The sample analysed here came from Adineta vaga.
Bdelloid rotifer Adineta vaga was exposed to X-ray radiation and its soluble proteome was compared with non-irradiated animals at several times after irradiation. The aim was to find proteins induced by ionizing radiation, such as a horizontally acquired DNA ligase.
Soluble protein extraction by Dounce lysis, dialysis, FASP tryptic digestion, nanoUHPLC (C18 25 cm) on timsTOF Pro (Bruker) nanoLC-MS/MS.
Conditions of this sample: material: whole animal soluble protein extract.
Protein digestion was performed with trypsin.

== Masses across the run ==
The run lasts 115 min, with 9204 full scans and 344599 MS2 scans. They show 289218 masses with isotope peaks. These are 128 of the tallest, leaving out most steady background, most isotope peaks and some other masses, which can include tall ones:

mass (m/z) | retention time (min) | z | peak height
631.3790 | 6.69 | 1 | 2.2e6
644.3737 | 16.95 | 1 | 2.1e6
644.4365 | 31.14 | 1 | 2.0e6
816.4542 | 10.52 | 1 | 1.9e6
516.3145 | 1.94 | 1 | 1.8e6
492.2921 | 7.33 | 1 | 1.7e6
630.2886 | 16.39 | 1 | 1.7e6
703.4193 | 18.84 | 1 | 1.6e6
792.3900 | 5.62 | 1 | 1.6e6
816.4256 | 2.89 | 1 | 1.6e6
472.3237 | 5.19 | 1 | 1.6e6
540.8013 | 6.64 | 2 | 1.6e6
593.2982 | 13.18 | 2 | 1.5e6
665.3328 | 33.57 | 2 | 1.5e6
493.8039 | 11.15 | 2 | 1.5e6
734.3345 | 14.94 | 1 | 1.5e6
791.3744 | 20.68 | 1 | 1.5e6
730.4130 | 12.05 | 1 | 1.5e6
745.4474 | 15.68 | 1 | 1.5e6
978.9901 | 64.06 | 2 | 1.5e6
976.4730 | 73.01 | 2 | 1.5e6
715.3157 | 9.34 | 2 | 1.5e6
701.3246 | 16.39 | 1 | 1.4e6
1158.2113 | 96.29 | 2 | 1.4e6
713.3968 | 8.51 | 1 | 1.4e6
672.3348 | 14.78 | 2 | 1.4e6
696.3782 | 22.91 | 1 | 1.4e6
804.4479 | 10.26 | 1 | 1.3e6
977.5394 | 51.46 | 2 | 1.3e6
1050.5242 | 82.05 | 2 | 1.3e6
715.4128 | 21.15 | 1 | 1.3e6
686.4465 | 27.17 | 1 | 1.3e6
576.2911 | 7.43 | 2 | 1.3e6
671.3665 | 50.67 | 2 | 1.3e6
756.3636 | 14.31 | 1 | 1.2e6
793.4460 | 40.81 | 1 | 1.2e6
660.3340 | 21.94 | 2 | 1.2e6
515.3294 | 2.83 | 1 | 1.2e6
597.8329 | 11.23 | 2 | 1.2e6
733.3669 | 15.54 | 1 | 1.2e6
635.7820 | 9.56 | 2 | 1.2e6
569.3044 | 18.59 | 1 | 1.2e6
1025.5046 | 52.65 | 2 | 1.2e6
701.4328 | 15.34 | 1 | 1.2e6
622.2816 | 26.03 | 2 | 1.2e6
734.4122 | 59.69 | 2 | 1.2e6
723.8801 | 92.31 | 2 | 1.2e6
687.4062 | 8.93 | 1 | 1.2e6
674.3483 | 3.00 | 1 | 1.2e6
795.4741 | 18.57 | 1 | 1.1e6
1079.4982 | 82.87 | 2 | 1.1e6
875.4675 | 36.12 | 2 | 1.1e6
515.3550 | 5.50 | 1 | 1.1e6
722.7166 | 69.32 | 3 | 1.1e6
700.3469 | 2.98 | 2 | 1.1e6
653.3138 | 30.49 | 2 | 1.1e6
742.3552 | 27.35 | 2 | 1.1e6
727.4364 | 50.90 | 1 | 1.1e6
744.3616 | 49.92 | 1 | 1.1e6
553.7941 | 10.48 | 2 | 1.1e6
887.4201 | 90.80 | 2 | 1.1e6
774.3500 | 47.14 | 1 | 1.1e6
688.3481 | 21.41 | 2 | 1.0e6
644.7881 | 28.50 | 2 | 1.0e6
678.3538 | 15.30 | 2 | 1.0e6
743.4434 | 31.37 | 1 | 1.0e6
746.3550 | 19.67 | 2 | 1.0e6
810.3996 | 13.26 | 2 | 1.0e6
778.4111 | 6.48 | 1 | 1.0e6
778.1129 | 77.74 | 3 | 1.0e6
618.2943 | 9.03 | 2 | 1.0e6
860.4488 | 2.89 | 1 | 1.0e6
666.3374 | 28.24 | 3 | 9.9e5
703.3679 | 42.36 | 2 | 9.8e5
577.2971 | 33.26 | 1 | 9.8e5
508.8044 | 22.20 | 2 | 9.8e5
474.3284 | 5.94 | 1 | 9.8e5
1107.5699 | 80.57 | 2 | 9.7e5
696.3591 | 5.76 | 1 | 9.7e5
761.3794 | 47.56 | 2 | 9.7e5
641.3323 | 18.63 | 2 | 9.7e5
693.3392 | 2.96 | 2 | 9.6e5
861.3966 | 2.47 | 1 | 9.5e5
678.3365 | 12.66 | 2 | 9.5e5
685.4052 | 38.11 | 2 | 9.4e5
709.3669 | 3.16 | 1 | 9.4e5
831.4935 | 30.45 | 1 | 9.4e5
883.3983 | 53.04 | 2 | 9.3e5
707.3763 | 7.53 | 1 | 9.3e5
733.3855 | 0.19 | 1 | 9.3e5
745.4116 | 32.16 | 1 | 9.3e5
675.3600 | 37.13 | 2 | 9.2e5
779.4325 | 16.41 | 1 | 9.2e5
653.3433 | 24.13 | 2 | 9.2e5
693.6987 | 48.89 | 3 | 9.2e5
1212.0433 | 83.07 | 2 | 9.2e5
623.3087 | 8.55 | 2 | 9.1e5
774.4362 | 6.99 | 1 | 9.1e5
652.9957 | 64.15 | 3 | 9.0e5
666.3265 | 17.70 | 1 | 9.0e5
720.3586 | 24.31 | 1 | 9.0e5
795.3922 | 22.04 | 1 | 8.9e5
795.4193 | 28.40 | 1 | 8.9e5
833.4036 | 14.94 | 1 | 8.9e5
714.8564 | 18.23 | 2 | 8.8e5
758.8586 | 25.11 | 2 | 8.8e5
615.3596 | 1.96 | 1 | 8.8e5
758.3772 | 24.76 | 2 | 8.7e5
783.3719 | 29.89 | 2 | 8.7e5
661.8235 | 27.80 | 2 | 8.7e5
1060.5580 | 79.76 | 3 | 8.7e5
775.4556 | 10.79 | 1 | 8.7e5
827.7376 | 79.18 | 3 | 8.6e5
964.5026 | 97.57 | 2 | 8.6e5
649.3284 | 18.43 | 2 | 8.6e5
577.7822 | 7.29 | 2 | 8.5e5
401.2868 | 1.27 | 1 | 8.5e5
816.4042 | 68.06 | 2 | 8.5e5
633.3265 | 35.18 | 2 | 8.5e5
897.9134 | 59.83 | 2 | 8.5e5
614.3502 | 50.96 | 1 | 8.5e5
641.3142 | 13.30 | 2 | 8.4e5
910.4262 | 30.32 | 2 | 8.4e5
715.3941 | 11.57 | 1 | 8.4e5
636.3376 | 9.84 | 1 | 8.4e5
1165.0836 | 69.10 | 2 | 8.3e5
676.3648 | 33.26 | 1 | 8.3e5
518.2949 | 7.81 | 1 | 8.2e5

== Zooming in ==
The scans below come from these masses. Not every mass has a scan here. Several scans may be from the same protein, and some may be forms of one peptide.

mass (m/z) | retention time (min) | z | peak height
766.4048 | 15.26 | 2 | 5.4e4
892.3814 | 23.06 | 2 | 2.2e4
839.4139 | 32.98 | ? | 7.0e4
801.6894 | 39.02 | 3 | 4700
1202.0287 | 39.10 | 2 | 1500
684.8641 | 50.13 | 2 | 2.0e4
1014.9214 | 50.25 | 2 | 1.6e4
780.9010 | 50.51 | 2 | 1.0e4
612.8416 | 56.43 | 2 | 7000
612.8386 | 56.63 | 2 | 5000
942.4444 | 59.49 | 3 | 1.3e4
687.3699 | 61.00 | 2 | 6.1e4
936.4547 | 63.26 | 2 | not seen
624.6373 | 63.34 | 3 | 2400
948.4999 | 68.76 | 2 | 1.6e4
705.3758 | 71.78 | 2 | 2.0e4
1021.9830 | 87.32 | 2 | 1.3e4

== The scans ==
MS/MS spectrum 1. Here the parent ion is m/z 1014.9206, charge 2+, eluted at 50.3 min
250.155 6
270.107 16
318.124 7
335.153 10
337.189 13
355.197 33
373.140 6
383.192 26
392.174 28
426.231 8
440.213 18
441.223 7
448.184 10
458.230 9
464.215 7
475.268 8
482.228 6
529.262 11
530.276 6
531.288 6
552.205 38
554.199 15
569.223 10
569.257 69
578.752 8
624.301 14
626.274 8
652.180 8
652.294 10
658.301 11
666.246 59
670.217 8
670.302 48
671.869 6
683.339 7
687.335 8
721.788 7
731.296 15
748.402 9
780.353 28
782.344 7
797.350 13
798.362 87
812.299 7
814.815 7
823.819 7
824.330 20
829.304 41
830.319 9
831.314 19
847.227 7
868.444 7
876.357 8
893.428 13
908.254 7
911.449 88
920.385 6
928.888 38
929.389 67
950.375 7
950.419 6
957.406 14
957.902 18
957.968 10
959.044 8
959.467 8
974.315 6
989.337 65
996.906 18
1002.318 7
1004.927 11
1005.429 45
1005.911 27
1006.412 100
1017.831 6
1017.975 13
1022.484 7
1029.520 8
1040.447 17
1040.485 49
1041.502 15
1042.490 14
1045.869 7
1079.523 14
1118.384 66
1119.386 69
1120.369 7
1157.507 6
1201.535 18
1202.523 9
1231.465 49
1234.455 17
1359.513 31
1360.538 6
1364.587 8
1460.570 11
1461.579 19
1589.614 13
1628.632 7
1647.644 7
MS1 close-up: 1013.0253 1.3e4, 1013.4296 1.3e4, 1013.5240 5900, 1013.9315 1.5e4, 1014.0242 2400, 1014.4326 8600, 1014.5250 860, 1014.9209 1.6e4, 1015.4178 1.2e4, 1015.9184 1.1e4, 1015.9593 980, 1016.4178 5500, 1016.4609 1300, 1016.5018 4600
Identified fragments: 270.107 b(3), 318.124 y(2)-NH3, 335.153 y(2), 355.197 a(4), 383.192 b(4), 392.174 y(3), 440.213 b(5), 552.205 y(4), 569.257 b(6), 652.294 b(7)-H2O, 666.246 y(5), 670.302 b(7), 721.788 y(11)-H2O++, 780.353 b(8)-H2O, 798.362 b(8), 814.815 y(13)-H2O++, 823.819 y(13)++, 829.304 y(6), 893.428 b(9)-H2O, 911.449 b(9), 920.385 y(15)-NH3++, 928.888 y(15)++, 929.389 y(15)++ M+1, 957.406 y(16)++, 957.902 y(16)++ M+1, 989.337 y(7), 1005.911 prec-H2O++, 1006.412 prec-NH3++, 1022.484 b(10)-H2O, 1040.485 b(10), 1118.384 y(8), 1119.386 y(8) M+1, 1231.465 y(9), 1359.513 y(10), 1460.570 y(11), 1461.579 y(11) M+1, 1589.614 y(12), 1628.632 y(13)-H2O
Call: DGPLGETQLEC(cam)YNC(cam)GC(cam)R 99%
Protein: Upf1 domain-containing protein (XAT740_LOCUS13735, A0A814HKY3, Adineta ricciae)

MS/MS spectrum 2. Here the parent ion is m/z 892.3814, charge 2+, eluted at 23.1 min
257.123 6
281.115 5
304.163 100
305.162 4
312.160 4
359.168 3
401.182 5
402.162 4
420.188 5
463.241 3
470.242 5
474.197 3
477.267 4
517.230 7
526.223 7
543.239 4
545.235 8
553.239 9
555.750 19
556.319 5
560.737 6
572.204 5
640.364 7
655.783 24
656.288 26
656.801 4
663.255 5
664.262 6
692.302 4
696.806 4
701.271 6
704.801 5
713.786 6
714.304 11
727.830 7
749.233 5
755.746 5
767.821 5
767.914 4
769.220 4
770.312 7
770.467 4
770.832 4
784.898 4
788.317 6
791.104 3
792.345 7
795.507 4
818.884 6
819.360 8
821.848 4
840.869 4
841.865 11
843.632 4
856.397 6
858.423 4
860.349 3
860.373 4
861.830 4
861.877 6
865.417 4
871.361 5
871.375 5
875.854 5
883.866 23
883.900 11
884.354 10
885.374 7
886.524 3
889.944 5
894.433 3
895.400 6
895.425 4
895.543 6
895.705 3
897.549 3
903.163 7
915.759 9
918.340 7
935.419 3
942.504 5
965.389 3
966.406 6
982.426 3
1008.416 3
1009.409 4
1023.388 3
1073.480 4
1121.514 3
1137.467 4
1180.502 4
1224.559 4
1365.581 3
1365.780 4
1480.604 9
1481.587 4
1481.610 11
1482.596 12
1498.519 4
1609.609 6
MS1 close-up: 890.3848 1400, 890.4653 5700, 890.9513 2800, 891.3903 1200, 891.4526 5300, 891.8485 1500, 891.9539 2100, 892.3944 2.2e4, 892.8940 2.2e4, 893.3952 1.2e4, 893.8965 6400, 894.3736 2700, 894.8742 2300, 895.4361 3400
Identified fragments: no ion series assigned
Call: none found

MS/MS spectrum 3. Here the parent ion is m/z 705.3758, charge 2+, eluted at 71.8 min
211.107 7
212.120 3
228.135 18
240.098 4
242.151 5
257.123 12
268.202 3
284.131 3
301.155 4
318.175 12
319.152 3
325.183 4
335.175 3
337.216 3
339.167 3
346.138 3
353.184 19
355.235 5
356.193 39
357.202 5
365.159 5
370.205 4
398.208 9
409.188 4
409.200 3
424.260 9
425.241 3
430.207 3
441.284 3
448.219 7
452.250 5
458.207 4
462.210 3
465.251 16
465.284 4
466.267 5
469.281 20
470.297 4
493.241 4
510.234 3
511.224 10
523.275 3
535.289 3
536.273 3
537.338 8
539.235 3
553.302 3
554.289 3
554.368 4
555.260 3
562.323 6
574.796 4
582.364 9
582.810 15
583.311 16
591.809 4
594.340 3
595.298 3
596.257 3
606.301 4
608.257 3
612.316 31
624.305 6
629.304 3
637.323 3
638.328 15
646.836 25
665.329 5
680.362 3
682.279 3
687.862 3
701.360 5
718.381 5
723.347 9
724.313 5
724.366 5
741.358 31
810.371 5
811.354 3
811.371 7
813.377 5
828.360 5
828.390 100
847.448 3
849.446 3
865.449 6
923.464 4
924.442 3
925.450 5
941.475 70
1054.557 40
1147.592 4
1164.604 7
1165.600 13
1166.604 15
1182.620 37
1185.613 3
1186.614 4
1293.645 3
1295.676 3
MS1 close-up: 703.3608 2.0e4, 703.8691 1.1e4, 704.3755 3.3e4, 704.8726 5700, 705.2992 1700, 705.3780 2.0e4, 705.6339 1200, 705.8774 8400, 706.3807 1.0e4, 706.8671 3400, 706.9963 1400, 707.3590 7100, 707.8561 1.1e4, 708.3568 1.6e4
Identified fragments: 211.107 b(2)-NH3, 228.135 b(2), 242.151 int(QL), 257.123 int(QQ), 301.155 y(3)-NH3, 318.175 y(3), 339.167 b(3)-NH3, 355.235 int(QLL), 356.193 b(3), 409.188 int(FFN), 441.284 a(4), 448.219 y(4)-NH3, 452.250 b(4)-NH3, 465.251 y(4), 469.281 b(4), 554.368 a(5), 582.364 b(5), 582.810 y(10)-H2O++, 583.311 y(10)-H2O++ M+1, 591.809 y(10)++, 612.316 y(5), 646.836 y(11)-H2O++, 723.347 y(6)-H2O, 741.358 y(6), 810.371 y(7)-H2O, 811.354 y(7)-NH3, 828.390 y(7), 923.464 y(8)-H2O, 924.442 y(8)-NH3, 941.475 y(8), 1054.557 y(9), 1164.604 y(10)-H2O, 1165.600 y(10)-NH3, 1166.604 y(10)-NH3 M+1, 1182.620 y(10), 1293.645 y(11)-NH3
Call: VQQLLSEFFNGK 99%
Protein: Heat shock protein 70 (EDS130_LOCUS374, A0A813MPM3, Adineta ricciae)

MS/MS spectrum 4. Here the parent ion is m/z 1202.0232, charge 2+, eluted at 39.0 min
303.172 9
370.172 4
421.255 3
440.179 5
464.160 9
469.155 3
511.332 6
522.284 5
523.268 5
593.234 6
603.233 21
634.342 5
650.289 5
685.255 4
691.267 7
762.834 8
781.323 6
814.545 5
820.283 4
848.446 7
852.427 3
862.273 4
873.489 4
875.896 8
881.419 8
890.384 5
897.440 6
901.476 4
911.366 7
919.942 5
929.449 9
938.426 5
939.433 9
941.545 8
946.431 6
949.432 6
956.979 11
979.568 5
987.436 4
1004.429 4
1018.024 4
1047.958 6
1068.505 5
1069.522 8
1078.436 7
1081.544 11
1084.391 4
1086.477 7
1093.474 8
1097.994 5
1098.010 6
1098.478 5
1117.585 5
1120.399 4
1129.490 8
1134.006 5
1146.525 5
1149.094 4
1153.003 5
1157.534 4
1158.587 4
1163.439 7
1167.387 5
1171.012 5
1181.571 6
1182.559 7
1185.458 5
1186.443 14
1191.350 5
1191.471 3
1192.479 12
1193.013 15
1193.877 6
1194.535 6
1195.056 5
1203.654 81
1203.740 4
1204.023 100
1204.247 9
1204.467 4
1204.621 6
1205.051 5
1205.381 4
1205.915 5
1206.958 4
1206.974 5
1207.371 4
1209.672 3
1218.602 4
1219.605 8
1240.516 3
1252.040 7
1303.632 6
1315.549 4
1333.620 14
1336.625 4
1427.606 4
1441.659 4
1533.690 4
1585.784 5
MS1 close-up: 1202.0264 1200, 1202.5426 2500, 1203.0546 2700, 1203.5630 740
Identified fragments: 440.179 b(4), 593.234 b(10)++, 603.233 b(5), 650.289 y(5), 781.323 y(6), 820.283 b(7), 1078.436 b(19)++, 1097.994 y(19)++, 1185.458 b(10), 1193.013 prec-H2O++, 1218.602 y(11), 1333.620 y(12)
Call: HAC(cam)AYC(cam)GIHDPAAVVMC(cam)NQTK 90%
Protein: a variant or close relative of Upf1 domain-containing protein (XAT740_LOCUS13735, A0A814HKY3, Adineta ricciae)

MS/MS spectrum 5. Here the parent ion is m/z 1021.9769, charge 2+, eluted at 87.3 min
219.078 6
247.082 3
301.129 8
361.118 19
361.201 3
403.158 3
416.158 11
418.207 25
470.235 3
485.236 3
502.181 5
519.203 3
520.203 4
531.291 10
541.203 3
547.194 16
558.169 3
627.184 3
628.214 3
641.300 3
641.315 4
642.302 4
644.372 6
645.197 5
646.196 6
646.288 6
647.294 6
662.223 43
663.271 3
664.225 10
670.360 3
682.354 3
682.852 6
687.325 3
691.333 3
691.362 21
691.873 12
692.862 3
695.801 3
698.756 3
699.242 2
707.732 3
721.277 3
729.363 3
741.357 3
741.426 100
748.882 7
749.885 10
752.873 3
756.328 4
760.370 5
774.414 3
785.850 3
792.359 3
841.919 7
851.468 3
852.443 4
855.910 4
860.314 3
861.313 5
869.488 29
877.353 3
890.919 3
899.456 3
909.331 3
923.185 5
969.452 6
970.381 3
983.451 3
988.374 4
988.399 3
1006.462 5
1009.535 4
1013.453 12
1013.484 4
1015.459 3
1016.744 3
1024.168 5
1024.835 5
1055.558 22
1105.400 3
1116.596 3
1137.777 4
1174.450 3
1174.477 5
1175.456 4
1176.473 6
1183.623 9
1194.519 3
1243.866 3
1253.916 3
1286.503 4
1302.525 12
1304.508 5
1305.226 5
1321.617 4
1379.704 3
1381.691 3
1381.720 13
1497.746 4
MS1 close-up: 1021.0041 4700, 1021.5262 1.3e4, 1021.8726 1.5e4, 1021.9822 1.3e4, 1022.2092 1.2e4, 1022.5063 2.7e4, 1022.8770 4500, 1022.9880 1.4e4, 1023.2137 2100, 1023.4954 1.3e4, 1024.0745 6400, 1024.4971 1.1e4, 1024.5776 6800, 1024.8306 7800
Identified fragments: 219.078 a(2), 301.129 int(NW), 361.118 b(3), 416.158 int(NWD), 418.207 y(3), 519.203 a(4), 531.291 y(4), 547.194 b(4), 641.300 int(PTQWQ), 644.372 y(5), 645.197 b(5)-NH3, 662.223 b(5), 682.354 y(11)-H2O++, 682.852 y(11)-NH3++, 691.362 y(11)++, 741.426 y(6), 748.882 y(12)++, 841.919 y(13)++, 851.468 y(7)-H2O, 852.443 y(7)-NH3, 860.314 b(7), 869.488 y(7), 970.381 b(8)-H2O, 988.374 b(8), 1013.453 prec-NH3++, 1055.558 y(8), 1174.450 b(9), 1183.623 y(9), 1302.525 b(10), 1381.720 y(11)
Call: DMNWDPTQWQPLIQDR 99%
Protein: a variant or close relative of Upf1 domain-containing protein (XAT740_LOCUS13735, A0A814HKY3, Adineta ricciae)

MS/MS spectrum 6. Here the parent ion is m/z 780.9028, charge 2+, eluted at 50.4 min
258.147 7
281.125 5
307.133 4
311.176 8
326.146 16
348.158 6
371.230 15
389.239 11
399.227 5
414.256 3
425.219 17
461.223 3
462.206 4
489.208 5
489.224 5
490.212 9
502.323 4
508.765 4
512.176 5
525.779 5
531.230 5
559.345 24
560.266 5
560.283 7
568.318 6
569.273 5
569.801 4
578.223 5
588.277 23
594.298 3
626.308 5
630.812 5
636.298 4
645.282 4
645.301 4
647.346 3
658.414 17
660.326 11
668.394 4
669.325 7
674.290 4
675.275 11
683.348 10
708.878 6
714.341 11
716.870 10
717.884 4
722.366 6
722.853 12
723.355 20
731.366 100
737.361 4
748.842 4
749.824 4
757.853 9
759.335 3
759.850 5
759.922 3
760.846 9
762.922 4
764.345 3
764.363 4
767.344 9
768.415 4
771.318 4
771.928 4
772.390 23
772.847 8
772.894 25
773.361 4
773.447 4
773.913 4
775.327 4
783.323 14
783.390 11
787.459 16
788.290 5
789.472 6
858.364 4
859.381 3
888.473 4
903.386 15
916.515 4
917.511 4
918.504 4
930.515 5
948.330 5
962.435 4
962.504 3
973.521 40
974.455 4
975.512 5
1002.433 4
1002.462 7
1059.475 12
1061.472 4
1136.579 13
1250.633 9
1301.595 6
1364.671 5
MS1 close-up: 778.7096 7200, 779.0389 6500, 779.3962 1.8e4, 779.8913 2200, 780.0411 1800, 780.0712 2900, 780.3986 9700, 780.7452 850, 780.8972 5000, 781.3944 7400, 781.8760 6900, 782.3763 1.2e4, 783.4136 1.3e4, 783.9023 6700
Identified fragments: 311.176 b(3), 326.146 int(PNN), 371.230 y(3)-H2O, 389.239 y(3), 399.227 int(EVGI), 425.219 b(4), 489.208 int(PNNY), 502.323 y(4), 559.345 y(5), 560.283 y(10)-NH3++, 588.277 b(5), 645.301 b(6), 658.414 y(6), 675.275 int(PNNYGE), 722.366 y(13)-H2O++, 722.853 y(13)-NH3++, 723.355 y(13)-NH3++ M+1, 731.366 y(13)++, 772.390 prec-NH3++, 772.894 prec-NH3++ M+1, 787.459 y(7), 903.386 b(8), 973.521 y(9), 974.455 a(9), 1002.462 b(9), 1059.475 b(10), 1136.579 y(10), 1250.633 y(11), 1301.595 b(12), 1364.671 y(12)
Call: VPNNYGEEVGIELK 99%
Protein: Upf1 domain-containing protein (XAT740_LOCUS13735, A0A814HKY3, Adineta ricciae)

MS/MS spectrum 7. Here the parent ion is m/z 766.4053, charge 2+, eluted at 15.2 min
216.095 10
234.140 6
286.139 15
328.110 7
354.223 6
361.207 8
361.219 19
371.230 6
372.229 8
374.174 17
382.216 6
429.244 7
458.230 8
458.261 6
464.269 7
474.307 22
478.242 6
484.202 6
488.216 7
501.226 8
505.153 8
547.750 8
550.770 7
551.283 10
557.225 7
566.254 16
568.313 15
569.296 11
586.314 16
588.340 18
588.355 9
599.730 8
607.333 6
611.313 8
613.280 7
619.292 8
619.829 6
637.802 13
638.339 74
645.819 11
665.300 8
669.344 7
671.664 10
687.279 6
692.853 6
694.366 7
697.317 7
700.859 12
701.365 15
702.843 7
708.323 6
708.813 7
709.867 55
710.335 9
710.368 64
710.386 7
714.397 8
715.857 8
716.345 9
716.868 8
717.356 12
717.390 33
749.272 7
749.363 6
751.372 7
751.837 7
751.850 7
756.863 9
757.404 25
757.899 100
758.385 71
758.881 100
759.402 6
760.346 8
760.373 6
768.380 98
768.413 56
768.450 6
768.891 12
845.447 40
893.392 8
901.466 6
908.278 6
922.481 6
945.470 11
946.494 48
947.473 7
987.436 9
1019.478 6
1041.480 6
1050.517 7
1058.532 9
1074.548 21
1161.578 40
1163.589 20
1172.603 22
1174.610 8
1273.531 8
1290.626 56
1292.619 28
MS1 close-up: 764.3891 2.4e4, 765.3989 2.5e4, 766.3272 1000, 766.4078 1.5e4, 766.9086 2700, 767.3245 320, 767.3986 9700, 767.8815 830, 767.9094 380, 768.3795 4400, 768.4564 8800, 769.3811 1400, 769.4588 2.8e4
Identified fragments: 361.219 y(3), 371.230 b(3), 458.261 b(4), 474.307 y(4), 568.313 b(5)-H2O, 569.296 b(5)-NH3, 586.314 b(5), 588.340 y(5), 645.819 y(11)++, 669.344 b(6)-H2O, 700.859 y(12)-H2O++, 701.365 y(12)-NH3++, 709.867 y(12)++, 710.368 y(12)++ M+1, 717.390 y(6), 757.404 prec-H2O++, 757.899 prec-NH3++, 845.447 y(7), 946.494 y(8), 1041.480 b(9)-NH3, 1058.532 b(9), 1074.548 y(9), 1161.578 y(10), 1290.626 y(11)
Call: IKESQTQENISVR 99%
Protein: Upf1 domain-containing protein (XAT740_LOCUS13735, A0A814HKY3, Adineta ricciae)

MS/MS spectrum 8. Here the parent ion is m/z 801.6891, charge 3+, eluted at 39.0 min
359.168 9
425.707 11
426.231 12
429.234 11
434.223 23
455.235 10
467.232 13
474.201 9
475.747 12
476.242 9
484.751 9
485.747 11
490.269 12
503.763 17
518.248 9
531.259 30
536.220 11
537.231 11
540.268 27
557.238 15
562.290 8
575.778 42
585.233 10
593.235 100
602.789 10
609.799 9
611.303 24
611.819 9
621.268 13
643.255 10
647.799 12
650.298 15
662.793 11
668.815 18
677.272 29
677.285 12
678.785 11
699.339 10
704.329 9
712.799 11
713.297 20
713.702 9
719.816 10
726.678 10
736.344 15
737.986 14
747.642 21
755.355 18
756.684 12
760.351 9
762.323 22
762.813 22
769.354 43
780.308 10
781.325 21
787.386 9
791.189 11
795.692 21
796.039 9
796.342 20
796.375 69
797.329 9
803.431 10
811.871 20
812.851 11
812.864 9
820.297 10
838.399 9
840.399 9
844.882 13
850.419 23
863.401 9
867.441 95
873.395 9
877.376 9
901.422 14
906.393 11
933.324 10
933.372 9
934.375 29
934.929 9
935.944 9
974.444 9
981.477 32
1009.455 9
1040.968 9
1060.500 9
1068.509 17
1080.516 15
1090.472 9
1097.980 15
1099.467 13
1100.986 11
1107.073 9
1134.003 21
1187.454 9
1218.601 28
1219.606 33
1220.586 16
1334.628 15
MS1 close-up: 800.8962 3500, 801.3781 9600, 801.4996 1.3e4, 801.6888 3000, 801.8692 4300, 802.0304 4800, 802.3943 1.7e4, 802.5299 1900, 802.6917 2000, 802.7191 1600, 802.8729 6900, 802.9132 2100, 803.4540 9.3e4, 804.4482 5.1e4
Same neutral mass as scan 4, at another charge and at about the same time. The peaks in common include scan 4's b(7), b(10)++, y(5), y(6), y(11) and y(19)++.
Identified fragments: 490.269 y(4), 585.233 b(5)-H2O, 593.235 b(10)++, 609.799 y(11)++, 650.298 y(5), 677.272 b(12)++, 712.799 b(13)++, 762.323 b(14)++, 781.325 y(6), 795.692 prec-H2O+++, 811.871 b(15)++, 820.297 b(7), 877.376 b(16)++, 933.372 b(8), 1009.455 y(18)-NH3++, 1097.980 y(19)++, 1218.601 y(11), 1219.606 y(11) M+1
Call: HAC(cam)AYC(cam)GIHDPAAVVMC(cam)NQTK 99%
Protein: a variant or close relative of Upf1 domain-containing protein (XAT740_LOCUS13735, A0A814HKY3, Adineta ricciae)

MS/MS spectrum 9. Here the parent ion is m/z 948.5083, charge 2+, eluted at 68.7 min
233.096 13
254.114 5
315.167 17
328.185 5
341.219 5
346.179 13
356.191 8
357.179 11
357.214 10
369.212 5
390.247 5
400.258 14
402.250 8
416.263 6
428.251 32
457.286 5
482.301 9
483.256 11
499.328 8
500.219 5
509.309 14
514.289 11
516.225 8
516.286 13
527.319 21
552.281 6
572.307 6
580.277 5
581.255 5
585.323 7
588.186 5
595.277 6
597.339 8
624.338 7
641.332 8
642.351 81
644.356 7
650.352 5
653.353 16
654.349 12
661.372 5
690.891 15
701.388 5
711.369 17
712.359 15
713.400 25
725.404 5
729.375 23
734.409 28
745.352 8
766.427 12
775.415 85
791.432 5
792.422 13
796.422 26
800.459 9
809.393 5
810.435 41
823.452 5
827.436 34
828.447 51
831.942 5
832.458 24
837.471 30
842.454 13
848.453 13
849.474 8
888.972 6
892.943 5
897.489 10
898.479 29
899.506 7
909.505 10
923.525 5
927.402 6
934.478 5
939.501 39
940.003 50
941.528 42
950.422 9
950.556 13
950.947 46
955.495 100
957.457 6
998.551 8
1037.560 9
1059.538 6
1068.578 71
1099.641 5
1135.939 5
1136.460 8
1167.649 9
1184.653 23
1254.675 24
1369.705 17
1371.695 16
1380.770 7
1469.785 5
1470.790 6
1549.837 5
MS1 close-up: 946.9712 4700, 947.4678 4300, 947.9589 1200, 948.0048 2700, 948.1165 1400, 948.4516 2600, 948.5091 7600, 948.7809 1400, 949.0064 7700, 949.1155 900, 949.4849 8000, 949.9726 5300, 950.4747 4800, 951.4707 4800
Identified fragments: 402.250 y(3), 516.225 b(5), 516.286 y(4), 595.277 b(6)-H2O, 653.353 y(5), 690.891 y(12)++, 712.359 b(7), 725.404 y(13)-H2O++, 734.409 y(13)++, 766.427 y(6), 837.471 y(7), 848.453 y(15)++, 939.501 prec-H2O++, 940.003 prec-NH3++, 950.556 y(8), 1059.538 b(10), 1167.649 y(10)-NH3, 1184.653 y(10), 1380.770 y(12)
Call: EALDSPVSFLALHNQVR 99%
Protein: a variant or close relative of Upf1 domain-containing protein (XAT740_LOCUS13735, A0A814HKY3, Adineta ricciae)

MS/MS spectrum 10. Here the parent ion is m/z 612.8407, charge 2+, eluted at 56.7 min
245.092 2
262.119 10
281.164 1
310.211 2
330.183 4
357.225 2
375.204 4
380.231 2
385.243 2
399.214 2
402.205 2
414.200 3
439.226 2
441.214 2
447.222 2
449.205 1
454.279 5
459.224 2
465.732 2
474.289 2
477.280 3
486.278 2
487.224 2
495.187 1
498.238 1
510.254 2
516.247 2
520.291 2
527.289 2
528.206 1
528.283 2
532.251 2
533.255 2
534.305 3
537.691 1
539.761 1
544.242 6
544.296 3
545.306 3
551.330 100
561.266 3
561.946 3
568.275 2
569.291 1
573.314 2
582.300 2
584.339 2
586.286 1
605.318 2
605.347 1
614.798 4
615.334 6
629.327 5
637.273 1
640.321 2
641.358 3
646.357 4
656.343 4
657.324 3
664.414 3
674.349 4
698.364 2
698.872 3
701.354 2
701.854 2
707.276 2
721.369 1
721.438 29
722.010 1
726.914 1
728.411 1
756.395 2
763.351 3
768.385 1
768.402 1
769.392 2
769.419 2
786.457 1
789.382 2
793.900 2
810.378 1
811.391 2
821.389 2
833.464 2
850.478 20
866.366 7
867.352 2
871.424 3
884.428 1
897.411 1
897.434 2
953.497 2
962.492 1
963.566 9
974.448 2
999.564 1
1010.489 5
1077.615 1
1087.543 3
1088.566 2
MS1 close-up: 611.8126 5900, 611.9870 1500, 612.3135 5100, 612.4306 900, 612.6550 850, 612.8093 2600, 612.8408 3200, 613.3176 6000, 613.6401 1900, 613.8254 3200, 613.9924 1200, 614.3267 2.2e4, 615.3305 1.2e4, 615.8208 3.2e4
Identified fragments: 245.092 b(2)-NH3, 262.119 b(2), 357.225 y(3), 375.204 b(3), 414.200 int(NLEG), 454.279 y(4), 487.224 b(4)-NH3, 534.305 y(5)-NH3, 544.242 b(5)-NH3, 551.330 y(5), 561.266 b(5), 646.357 a(6), 656.343 b(6)-H2O, 657.324 b(6)-NH3, 664.414 y(6), 674.349 b(6), 721.438 y(7), 850.478 y(8), 963.566 y(9), 1077.615 y(10)
Call: FNLEGIPPAPR(me) 85%
Protein: Heat shock protein 70 (EDS130_LOCUS374, A0A813MPM3, Adineta ricciae)

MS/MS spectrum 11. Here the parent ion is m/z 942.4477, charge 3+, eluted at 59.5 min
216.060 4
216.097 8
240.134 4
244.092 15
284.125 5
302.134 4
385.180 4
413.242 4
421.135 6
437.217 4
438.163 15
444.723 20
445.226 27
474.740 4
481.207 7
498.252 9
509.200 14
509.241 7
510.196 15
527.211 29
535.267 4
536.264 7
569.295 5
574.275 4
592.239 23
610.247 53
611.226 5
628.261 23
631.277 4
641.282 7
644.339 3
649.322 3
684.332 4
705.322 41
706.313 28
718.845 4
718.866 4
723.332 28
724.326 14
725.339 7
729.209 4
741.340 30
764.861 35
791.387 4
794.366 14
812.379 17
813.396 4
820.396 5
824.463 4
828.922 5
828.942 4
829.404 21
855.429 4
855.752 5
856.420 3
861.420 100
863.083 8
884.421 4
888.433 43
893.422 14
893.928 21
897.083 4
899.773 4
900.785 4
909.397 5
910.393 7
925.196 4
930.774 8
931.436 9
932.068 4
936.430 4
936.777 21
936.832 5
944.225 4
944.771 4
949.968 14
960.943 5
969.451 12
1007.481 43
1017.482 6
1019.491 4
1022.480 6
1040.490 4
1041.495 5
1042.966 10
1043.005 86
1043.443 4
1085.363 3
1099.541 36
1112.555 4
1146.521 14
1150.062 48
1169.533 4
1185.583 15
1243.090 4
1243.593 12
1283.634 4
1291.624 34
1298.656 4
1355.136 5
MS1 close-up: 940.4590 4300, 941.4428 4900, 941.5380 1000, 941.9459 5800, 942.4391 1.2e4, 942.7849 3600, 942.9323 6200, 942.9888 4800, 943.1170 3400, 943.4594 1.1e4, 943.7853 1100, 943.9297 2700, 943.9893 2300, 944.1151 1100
Identified fragments: 216.097 a(2), 244.092 b(2), 284.125 int(PDA), 413.242 int(IADL), 438.163 b(4)-H2O, 444.723 y(7)++, 498.252 int(PDATI), 509.200 b(5)-H2O, 509.241 y(8)++, 527.211 b(5), 535.267 y(4), 569.295 int(PDATIA), 610.247 b(6)-H2O, 611.226 b(6)-NH3, 628.261 b(6), 631.277 y(10)++, 641.282 int(PGIDEE), 649.322 b(12)++, 723.332 b(7)-H2O, 741.340 b(7), 764.861 y(13)++, 791.387 y(6), 794.366 b(8)-H2O, 812.379 b(8), 820.396 y(14)-NH3++, 861.420 y(23)+++, 884.421 y(15)-H2O++, 888.433 y(7), 893.422 y(15)++, 893.928 y(15)++ M+1, 909.397 b(9)-H2O, 936.777 prec-NH3+++, 949.968 y(16)++, 960.943 b(18)-NH3++, 969.451 b(18)++, 1007.481 y(17)++, 1017.482 y(8), 1022.480 b(10)-H2O, 1040.490 b(10), 1041.495 b(10) M+1, 1043.005 y(18)++, 1099.541 y(19)++, 1146.521 y(9), 1150.062 y(20)++, 1169.533 b(11), 1185.583 y(21)++, 1243.090 y(22)++, 1243.593 y(22)++ M+1, 1291.624 y(23)++
Call: ENPDATIADLEKPGIDEEPQQC(cam)SLR 99%
Protein: a variant or close relative of Upf1 domain-containing protein (XAT740_LOCUS13735, A0A814HKY3, Adineta ricciae)

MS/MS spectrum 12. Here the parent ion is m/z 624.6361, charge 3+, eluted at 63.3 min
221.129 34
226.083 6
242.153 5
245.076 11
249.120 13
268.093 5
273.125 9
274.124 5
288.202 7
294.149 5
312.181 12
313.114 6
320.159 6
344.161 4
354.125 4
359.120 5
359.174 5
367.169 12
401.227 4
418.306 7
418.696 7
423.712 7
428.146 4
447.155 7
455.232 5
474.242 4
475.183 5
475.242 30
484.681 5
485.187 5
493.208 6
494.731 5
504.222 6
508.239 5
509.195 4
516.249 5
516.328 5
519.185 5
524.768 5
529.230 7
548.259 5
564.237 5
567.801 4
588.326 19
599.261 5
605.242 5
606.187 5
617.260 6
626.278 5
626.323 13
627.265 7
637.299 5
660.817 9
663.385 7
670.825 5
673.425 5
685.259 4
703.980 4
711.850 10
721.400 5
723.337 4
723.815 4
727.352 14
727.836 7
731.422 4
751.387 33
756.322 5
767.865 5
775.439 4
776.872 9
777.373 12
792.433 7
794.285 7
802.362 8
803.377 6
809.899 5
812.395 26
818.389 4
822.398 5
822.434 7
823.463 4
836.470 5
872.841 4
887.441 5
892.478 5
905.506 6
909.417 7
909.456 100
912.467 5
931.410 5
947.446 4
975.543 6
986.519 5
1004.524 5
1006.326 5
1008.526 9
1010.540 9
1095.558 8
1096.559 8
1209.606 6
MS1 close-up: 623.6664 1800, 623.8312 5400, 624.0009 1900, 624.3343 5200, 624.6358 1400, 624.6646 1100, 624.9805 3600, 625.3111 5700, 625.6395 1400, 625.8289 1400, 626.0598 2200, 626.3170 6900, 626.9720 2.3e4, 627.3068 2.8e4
Identified fragments: 221.129 a(2), 245.076 int(DE), 249.120 b(2), 312.181 y(2), 320.159 b(3), 359.120 int(DEN), 455.232 y(7)++, 475.242 y(3), 516.249 b(5)-H2O, 588.326 y(4), 660.817 y(11)-H2O++, 751.387 y(5), 767.865 y(13)-H2O++, 776.872 y(13)++, 777.373 y(13)++ M+1, 803.377 y(14)-H2O++, 812.395 y(14)++, 822.434 y(6), 909.456 y(7), 1008.526 y(8), 1095.558 y(9), 1096.559 y(9) M+1, 1209.606 y(10)
Call: TFAVDENSVSAYLYHR 99%
Protein: a variant or close relative of Upf1 domain-containing protein (XAT740_LOCUS13735, A0A814HKY3, Adineta ricciae)

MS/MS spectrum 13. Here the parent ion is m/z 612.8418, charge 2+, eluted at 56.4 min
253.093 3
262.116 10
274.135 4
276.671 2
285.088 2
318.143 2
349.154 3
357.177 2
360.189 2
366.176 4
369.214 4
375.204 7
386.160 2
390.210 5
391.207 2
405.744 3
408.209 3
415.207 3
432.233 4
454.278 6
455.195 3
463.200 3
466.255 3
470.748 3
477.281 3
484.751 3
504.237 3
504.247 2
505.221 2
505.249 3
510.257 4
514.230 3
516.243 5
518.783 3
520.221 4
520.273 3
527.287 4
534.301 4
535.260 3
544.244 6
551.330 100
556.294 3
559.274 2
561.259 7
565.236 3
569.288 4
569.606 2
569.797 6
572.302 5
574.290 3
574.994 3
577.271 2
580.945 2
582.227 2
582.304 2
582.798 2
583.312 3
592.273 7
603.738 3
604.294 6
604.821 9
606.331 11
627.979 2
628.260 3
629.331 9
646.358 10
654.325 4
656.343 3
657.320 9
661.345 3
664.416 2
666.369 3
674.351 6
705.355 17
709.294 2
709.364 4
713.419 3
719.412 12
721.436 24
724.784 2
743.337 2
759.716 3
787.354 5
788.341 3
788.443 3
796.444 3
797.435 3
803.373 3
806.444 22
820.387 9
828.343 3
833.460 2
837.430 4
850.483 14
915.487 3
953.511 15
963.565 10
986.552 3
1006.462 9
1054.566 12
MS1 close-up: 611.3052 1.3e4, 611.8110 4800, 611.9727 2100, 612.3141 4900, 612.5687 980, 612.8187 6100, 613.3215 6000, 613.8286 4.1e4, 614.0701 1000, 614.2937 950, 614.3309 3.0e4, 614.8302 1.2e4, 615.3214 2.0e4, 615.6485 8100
The same precursor as scan 10 and at about the same time. Shared peaks include scan 10's b(5), b(6), y(4), y(5), y(6), y(7), y(8) and y(9).
Identified fragments: 262.116 b(2), 357.177 int(NLE), 375.204 b(3), 454.278 y(4), 504.247 b(4), 534.301 y(5)-NH3, 544.244 b(5)-NH3, 551.330 y(5), 561.259 b(5), 646.358 a(6), 656.343 b(6)-H2O, 657.320 b(6)-NH3, 664.416 y(6), 674.351 b(6), 721.436 y(7), 833.460 y(8)-NH3, 850.483 y(8), 963.565 y(9)
Call: FNLEGIPPAPR(me) 85%
Protein: Heat shock protein 70 (EDS130_LOCUS374, A0A813MPM3, Adineta ricciae)

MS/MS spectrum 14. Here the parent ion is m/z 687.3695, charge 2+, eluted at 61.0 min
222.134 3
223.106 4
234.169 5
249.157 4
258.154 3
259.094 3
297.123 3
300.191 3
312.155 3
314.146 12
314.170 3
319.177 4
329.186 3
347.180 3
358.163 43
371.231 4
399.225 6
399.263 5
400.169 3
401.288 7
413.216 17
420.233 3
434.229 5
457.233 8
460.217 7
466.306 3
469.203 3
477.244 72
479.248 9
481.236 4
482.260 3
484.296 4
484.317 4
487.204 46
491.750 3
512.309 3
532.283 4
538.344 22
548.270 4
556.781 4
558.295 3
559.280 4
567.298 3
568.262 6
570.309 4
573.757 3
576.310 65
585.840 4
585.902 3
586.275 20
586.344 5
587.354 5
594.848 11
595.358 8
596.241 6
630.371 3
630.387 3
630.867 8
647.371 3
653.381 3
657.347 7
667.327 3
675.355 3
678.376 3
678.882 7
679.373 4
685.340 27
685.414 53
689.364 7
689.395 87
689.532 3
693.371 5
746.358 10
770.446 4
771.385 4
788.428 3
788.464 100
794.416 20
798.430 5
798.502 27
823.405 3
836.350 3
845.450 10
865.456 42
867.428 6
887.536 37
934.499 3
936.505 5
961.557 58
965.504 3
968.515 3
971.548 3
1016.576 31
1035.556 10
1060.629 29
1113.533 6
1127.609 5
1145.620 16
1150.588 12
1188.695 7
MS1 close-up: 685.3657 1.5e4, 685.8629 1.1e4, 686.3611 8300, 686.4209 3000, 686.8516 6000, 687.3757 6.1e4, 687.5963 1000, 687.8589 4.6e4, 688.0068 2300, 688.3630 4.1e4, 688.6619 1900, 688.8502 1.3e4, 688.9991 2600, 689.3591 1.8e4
Identified fragments: 258.154 y(2)-H2O, 259.094 int(EE), 358.163 b(3), 457.233 int(EEVV), 460.217 y(5)-NH3, 477.244 y(5), 487.204 b(4), 558.295 y(6)-H2O, 559.280 y(6)-NH3, 568.262 b(5)-H2O, 576.310 y(6), 586.275 b(5), 657.347 a(6), 667.327 b(6)-H2O, 685.340 b(6), 689.395 y(7), 770.446 y(8)-H2O, 788.464 y(8), 798.430 b(7), 887.536 y(9), 936.505 b(9)-H2O, 1016.576 y(10), 1127.609 y(11)-H2O, 1145.620 y(11)
Call: DIEEVVLVGGSTR 99%
Protein: Heat shock protein 70 (EDS130_LOCUS374, A0A813MPM3, Adineta ricciae)

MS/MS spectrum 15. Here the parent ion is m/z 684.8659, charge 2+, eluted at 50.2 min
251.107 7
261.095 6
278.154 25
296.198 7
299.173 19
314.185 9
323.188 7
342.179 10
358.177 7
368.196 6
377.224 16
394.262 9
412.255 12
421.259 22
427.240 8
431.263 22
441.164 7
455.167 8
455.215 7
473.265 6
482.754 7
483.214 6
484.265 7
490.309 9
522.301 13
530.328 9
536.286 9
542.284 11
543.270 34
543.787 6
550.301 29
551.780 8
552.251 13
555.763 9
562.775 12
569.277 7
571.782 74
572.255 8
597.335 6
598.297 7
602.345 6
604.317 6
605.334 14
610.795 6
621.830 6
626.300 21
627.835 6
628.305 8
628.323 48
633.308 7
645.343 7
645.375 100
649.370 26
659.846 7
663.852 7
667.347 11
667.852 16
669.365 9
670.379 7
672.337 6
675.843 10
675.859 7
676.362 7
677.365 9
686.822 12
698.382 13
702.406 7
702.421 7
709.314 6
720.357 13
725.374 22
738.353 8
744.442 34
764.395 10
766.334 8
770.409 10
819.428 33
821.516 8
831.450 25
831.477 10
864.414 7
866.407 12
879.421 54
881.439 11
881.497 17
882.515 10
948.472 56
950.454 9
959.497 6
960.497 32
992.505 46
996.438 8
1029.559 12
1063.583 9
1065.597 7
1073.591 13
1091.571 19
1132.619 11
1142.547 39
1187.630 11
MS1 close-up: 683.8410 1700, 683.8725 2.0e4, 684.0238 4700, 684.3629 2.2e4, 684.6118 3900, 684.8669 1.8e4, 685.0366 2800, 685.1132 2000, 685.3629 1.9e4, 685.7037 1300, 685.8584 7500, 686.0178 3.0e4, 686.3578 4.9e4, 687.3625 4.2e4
Identified fragments: 278.154 y(2), 377.224 y(3), 421.259 b(4), 522.301 a(5), 543.270 y(9)++, 550.301 b(5), 562.775 y(10)-H2O++, 571.782 y(10)++, 628.323 y(11)++, 649.370 b(6), 675.859 prec-H2O++, 676.362 prec-NH3++, 720.357 y(6), 819.428 y(7), 948.472 y(8), 992.505 b(9), 1063.583 a(10), 1091.571 b(10), 1142.547 y(10)
Call: LLGHEVEDVVMK 85%; LLGHEVDEVVMK 10%
Protein: a variant or close relative of Upf1 domain-containing protein (XAT740_LOCUS13735, A0A814HKY3, Adineta ricciae)

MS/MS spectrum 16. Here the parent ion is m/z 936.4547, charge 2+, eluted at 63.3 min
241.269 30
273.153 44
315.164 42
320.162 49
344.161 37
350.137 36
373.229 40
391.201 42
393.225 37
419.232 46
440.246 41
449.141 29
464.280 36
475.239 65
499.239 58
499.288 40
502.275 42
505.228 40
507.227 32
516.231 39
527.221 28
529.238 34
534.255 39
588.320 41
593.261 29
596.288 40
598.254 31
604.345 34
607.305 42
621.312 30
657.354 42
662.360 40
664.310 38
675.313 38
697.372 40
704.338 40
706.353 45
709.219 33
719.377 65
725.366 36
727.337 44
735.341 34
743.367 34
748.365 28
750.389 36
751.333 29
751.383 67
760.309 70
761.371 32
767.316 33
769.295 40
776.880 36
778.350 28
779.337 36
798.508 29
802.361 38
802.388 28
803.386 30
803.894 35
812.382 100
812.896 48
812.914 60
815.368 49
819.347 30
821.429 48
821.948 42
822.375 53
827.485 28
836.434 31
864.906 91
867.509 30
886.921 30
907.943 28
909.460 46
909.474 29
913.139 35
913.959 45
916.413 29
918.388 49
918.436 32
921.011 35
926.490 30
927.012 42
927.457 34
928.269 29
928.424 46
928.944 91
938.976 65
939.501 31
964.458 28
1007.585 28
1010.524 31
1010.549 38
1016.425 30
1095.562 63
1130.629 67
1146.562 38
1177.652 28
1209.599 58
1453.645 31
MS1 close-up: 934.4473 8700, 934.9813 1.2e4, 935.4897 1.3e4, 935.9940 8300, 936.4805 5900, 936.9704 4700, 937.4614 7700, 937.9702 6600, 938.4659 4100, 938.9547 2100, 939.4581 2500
Same neutral mass as scan 12, at another charge and at about the same time. Shared peaks include that scan's y(3), y(4), y(5), y(7), y(9), y(10), y(13)++ and y(14)++.
Identified fragments: 320.162 b(3), 419.232 b(4), 475.239 y(3), 534.255 b(5), 588.320 y(4), 596.288 y(10)-H2O++, 727.337 y(12)++, 751.383 y(5), 760.309 b(7)-NH3, 776.880 y(13)++, 803.386 y(14)-H2O++, 803.894 y(14)-NH3++, 812.382 y(14)++, 909.460 y(7), 927.457 prec-H2O++, 1095.562 y(9), 1209.599 y(10), 1453.645 y(12)
Call: TFAVDENSVSAYLYHR 99%
Protein: a variant or close relative of Upf1 domain-containing protein (XAT740_LOCUS13735, A0A814HKY3, Adineta ricciae)

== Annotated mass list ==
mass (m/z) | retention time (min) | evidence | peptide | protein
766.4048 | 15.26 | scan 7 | IKESQTQENISVR | Upf1 domain-containing protein (A0A814HKY3)
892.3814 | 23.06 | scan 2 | unknown | -
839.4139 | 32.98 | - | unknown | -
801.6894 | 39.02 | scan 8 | HAC(cam)AYC(cam)GIHDPAAVVMC(cam)NQTK | a variant or close relative of Upf1 domain-containing protein (A0A814HKY3)
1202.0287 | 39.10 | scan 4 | HAC(cam)AYC(cam)GIHDPAAVVMC(cam)NQTK | a variant or close relative of Upf1 domain-containing protein (A0A814HKY3)
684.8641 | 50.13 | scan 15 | LLGHEVEDVVMK | a variant or close relative of Upf1 domain-containing protein (A0A814HKY3)
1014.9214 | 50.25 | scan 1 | DGPLGETQLEC(cam)YNC(cam)GC(cam)R | Upf1 domain-containing protein (A0A814HKY3)
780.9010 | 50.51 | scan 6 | VPNNYGEEVGIELK | Upf1 domain-containing protein (A0A814HKY3)
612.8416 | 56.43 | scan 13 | FNLEGIPPAPR(me) | Heat shock protein 70 (A0A813MPM3)
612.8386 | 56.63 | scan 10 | FNLEGIPPAPR(me) | Heat shock protein 70 (A0A813MPM3)
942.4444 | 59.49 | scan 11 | ENPDATIADLEKPGIDEEPQQC(cam)SLR | a variant or close relative of Upf1 domain-containing protein (A0A814HKY3)
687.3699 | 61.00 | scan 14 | DIEEVVLVGGSTR | Heat shock protein 70 (A0A813MPM3)
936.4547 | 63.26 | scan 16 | TFAVDENSVSAYLYHR | a variant or close relative of Upf1 domain-containing protein (A0A814HKY3)
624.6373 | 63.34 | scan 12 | TFAVDENSVSAYLYHR | a variant or close relative of Upf1 domain-containing protein (A0A814HKY3)
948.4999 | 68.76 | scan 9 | EALDSPVSFLALHNQVR | a variant or close relative of Upf1 domain-containing protein (A0A814HKY3)
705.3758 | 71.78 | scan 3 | VQQLLSEFFNGK | Heat shock protein 70 (A0A813MPM3)
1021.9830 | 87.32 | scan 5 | DMNWDPTQWQPLIQDR | a variant or close relative of Upf1 domain-containing protein (A0A814HKY3)

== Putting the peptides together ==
- Scans 1, 4, 5, 6, 7, 8, 9, 11, 12, 15 and 16: 9 peptides of Upf1 domain-containing protein (XAT740_LOCUS13735, A0A814HKY3, Adineta ricciae) or of its close relatives.
- Scans 3, 10, 13 and 14: 3 peptides of Heat shock protein 70 (EDS130_LOCUS374, A0A813MPM3, Adineta ricciae). These scans cover residues 342-354, 358-369 and 471-481 of its 657 residues.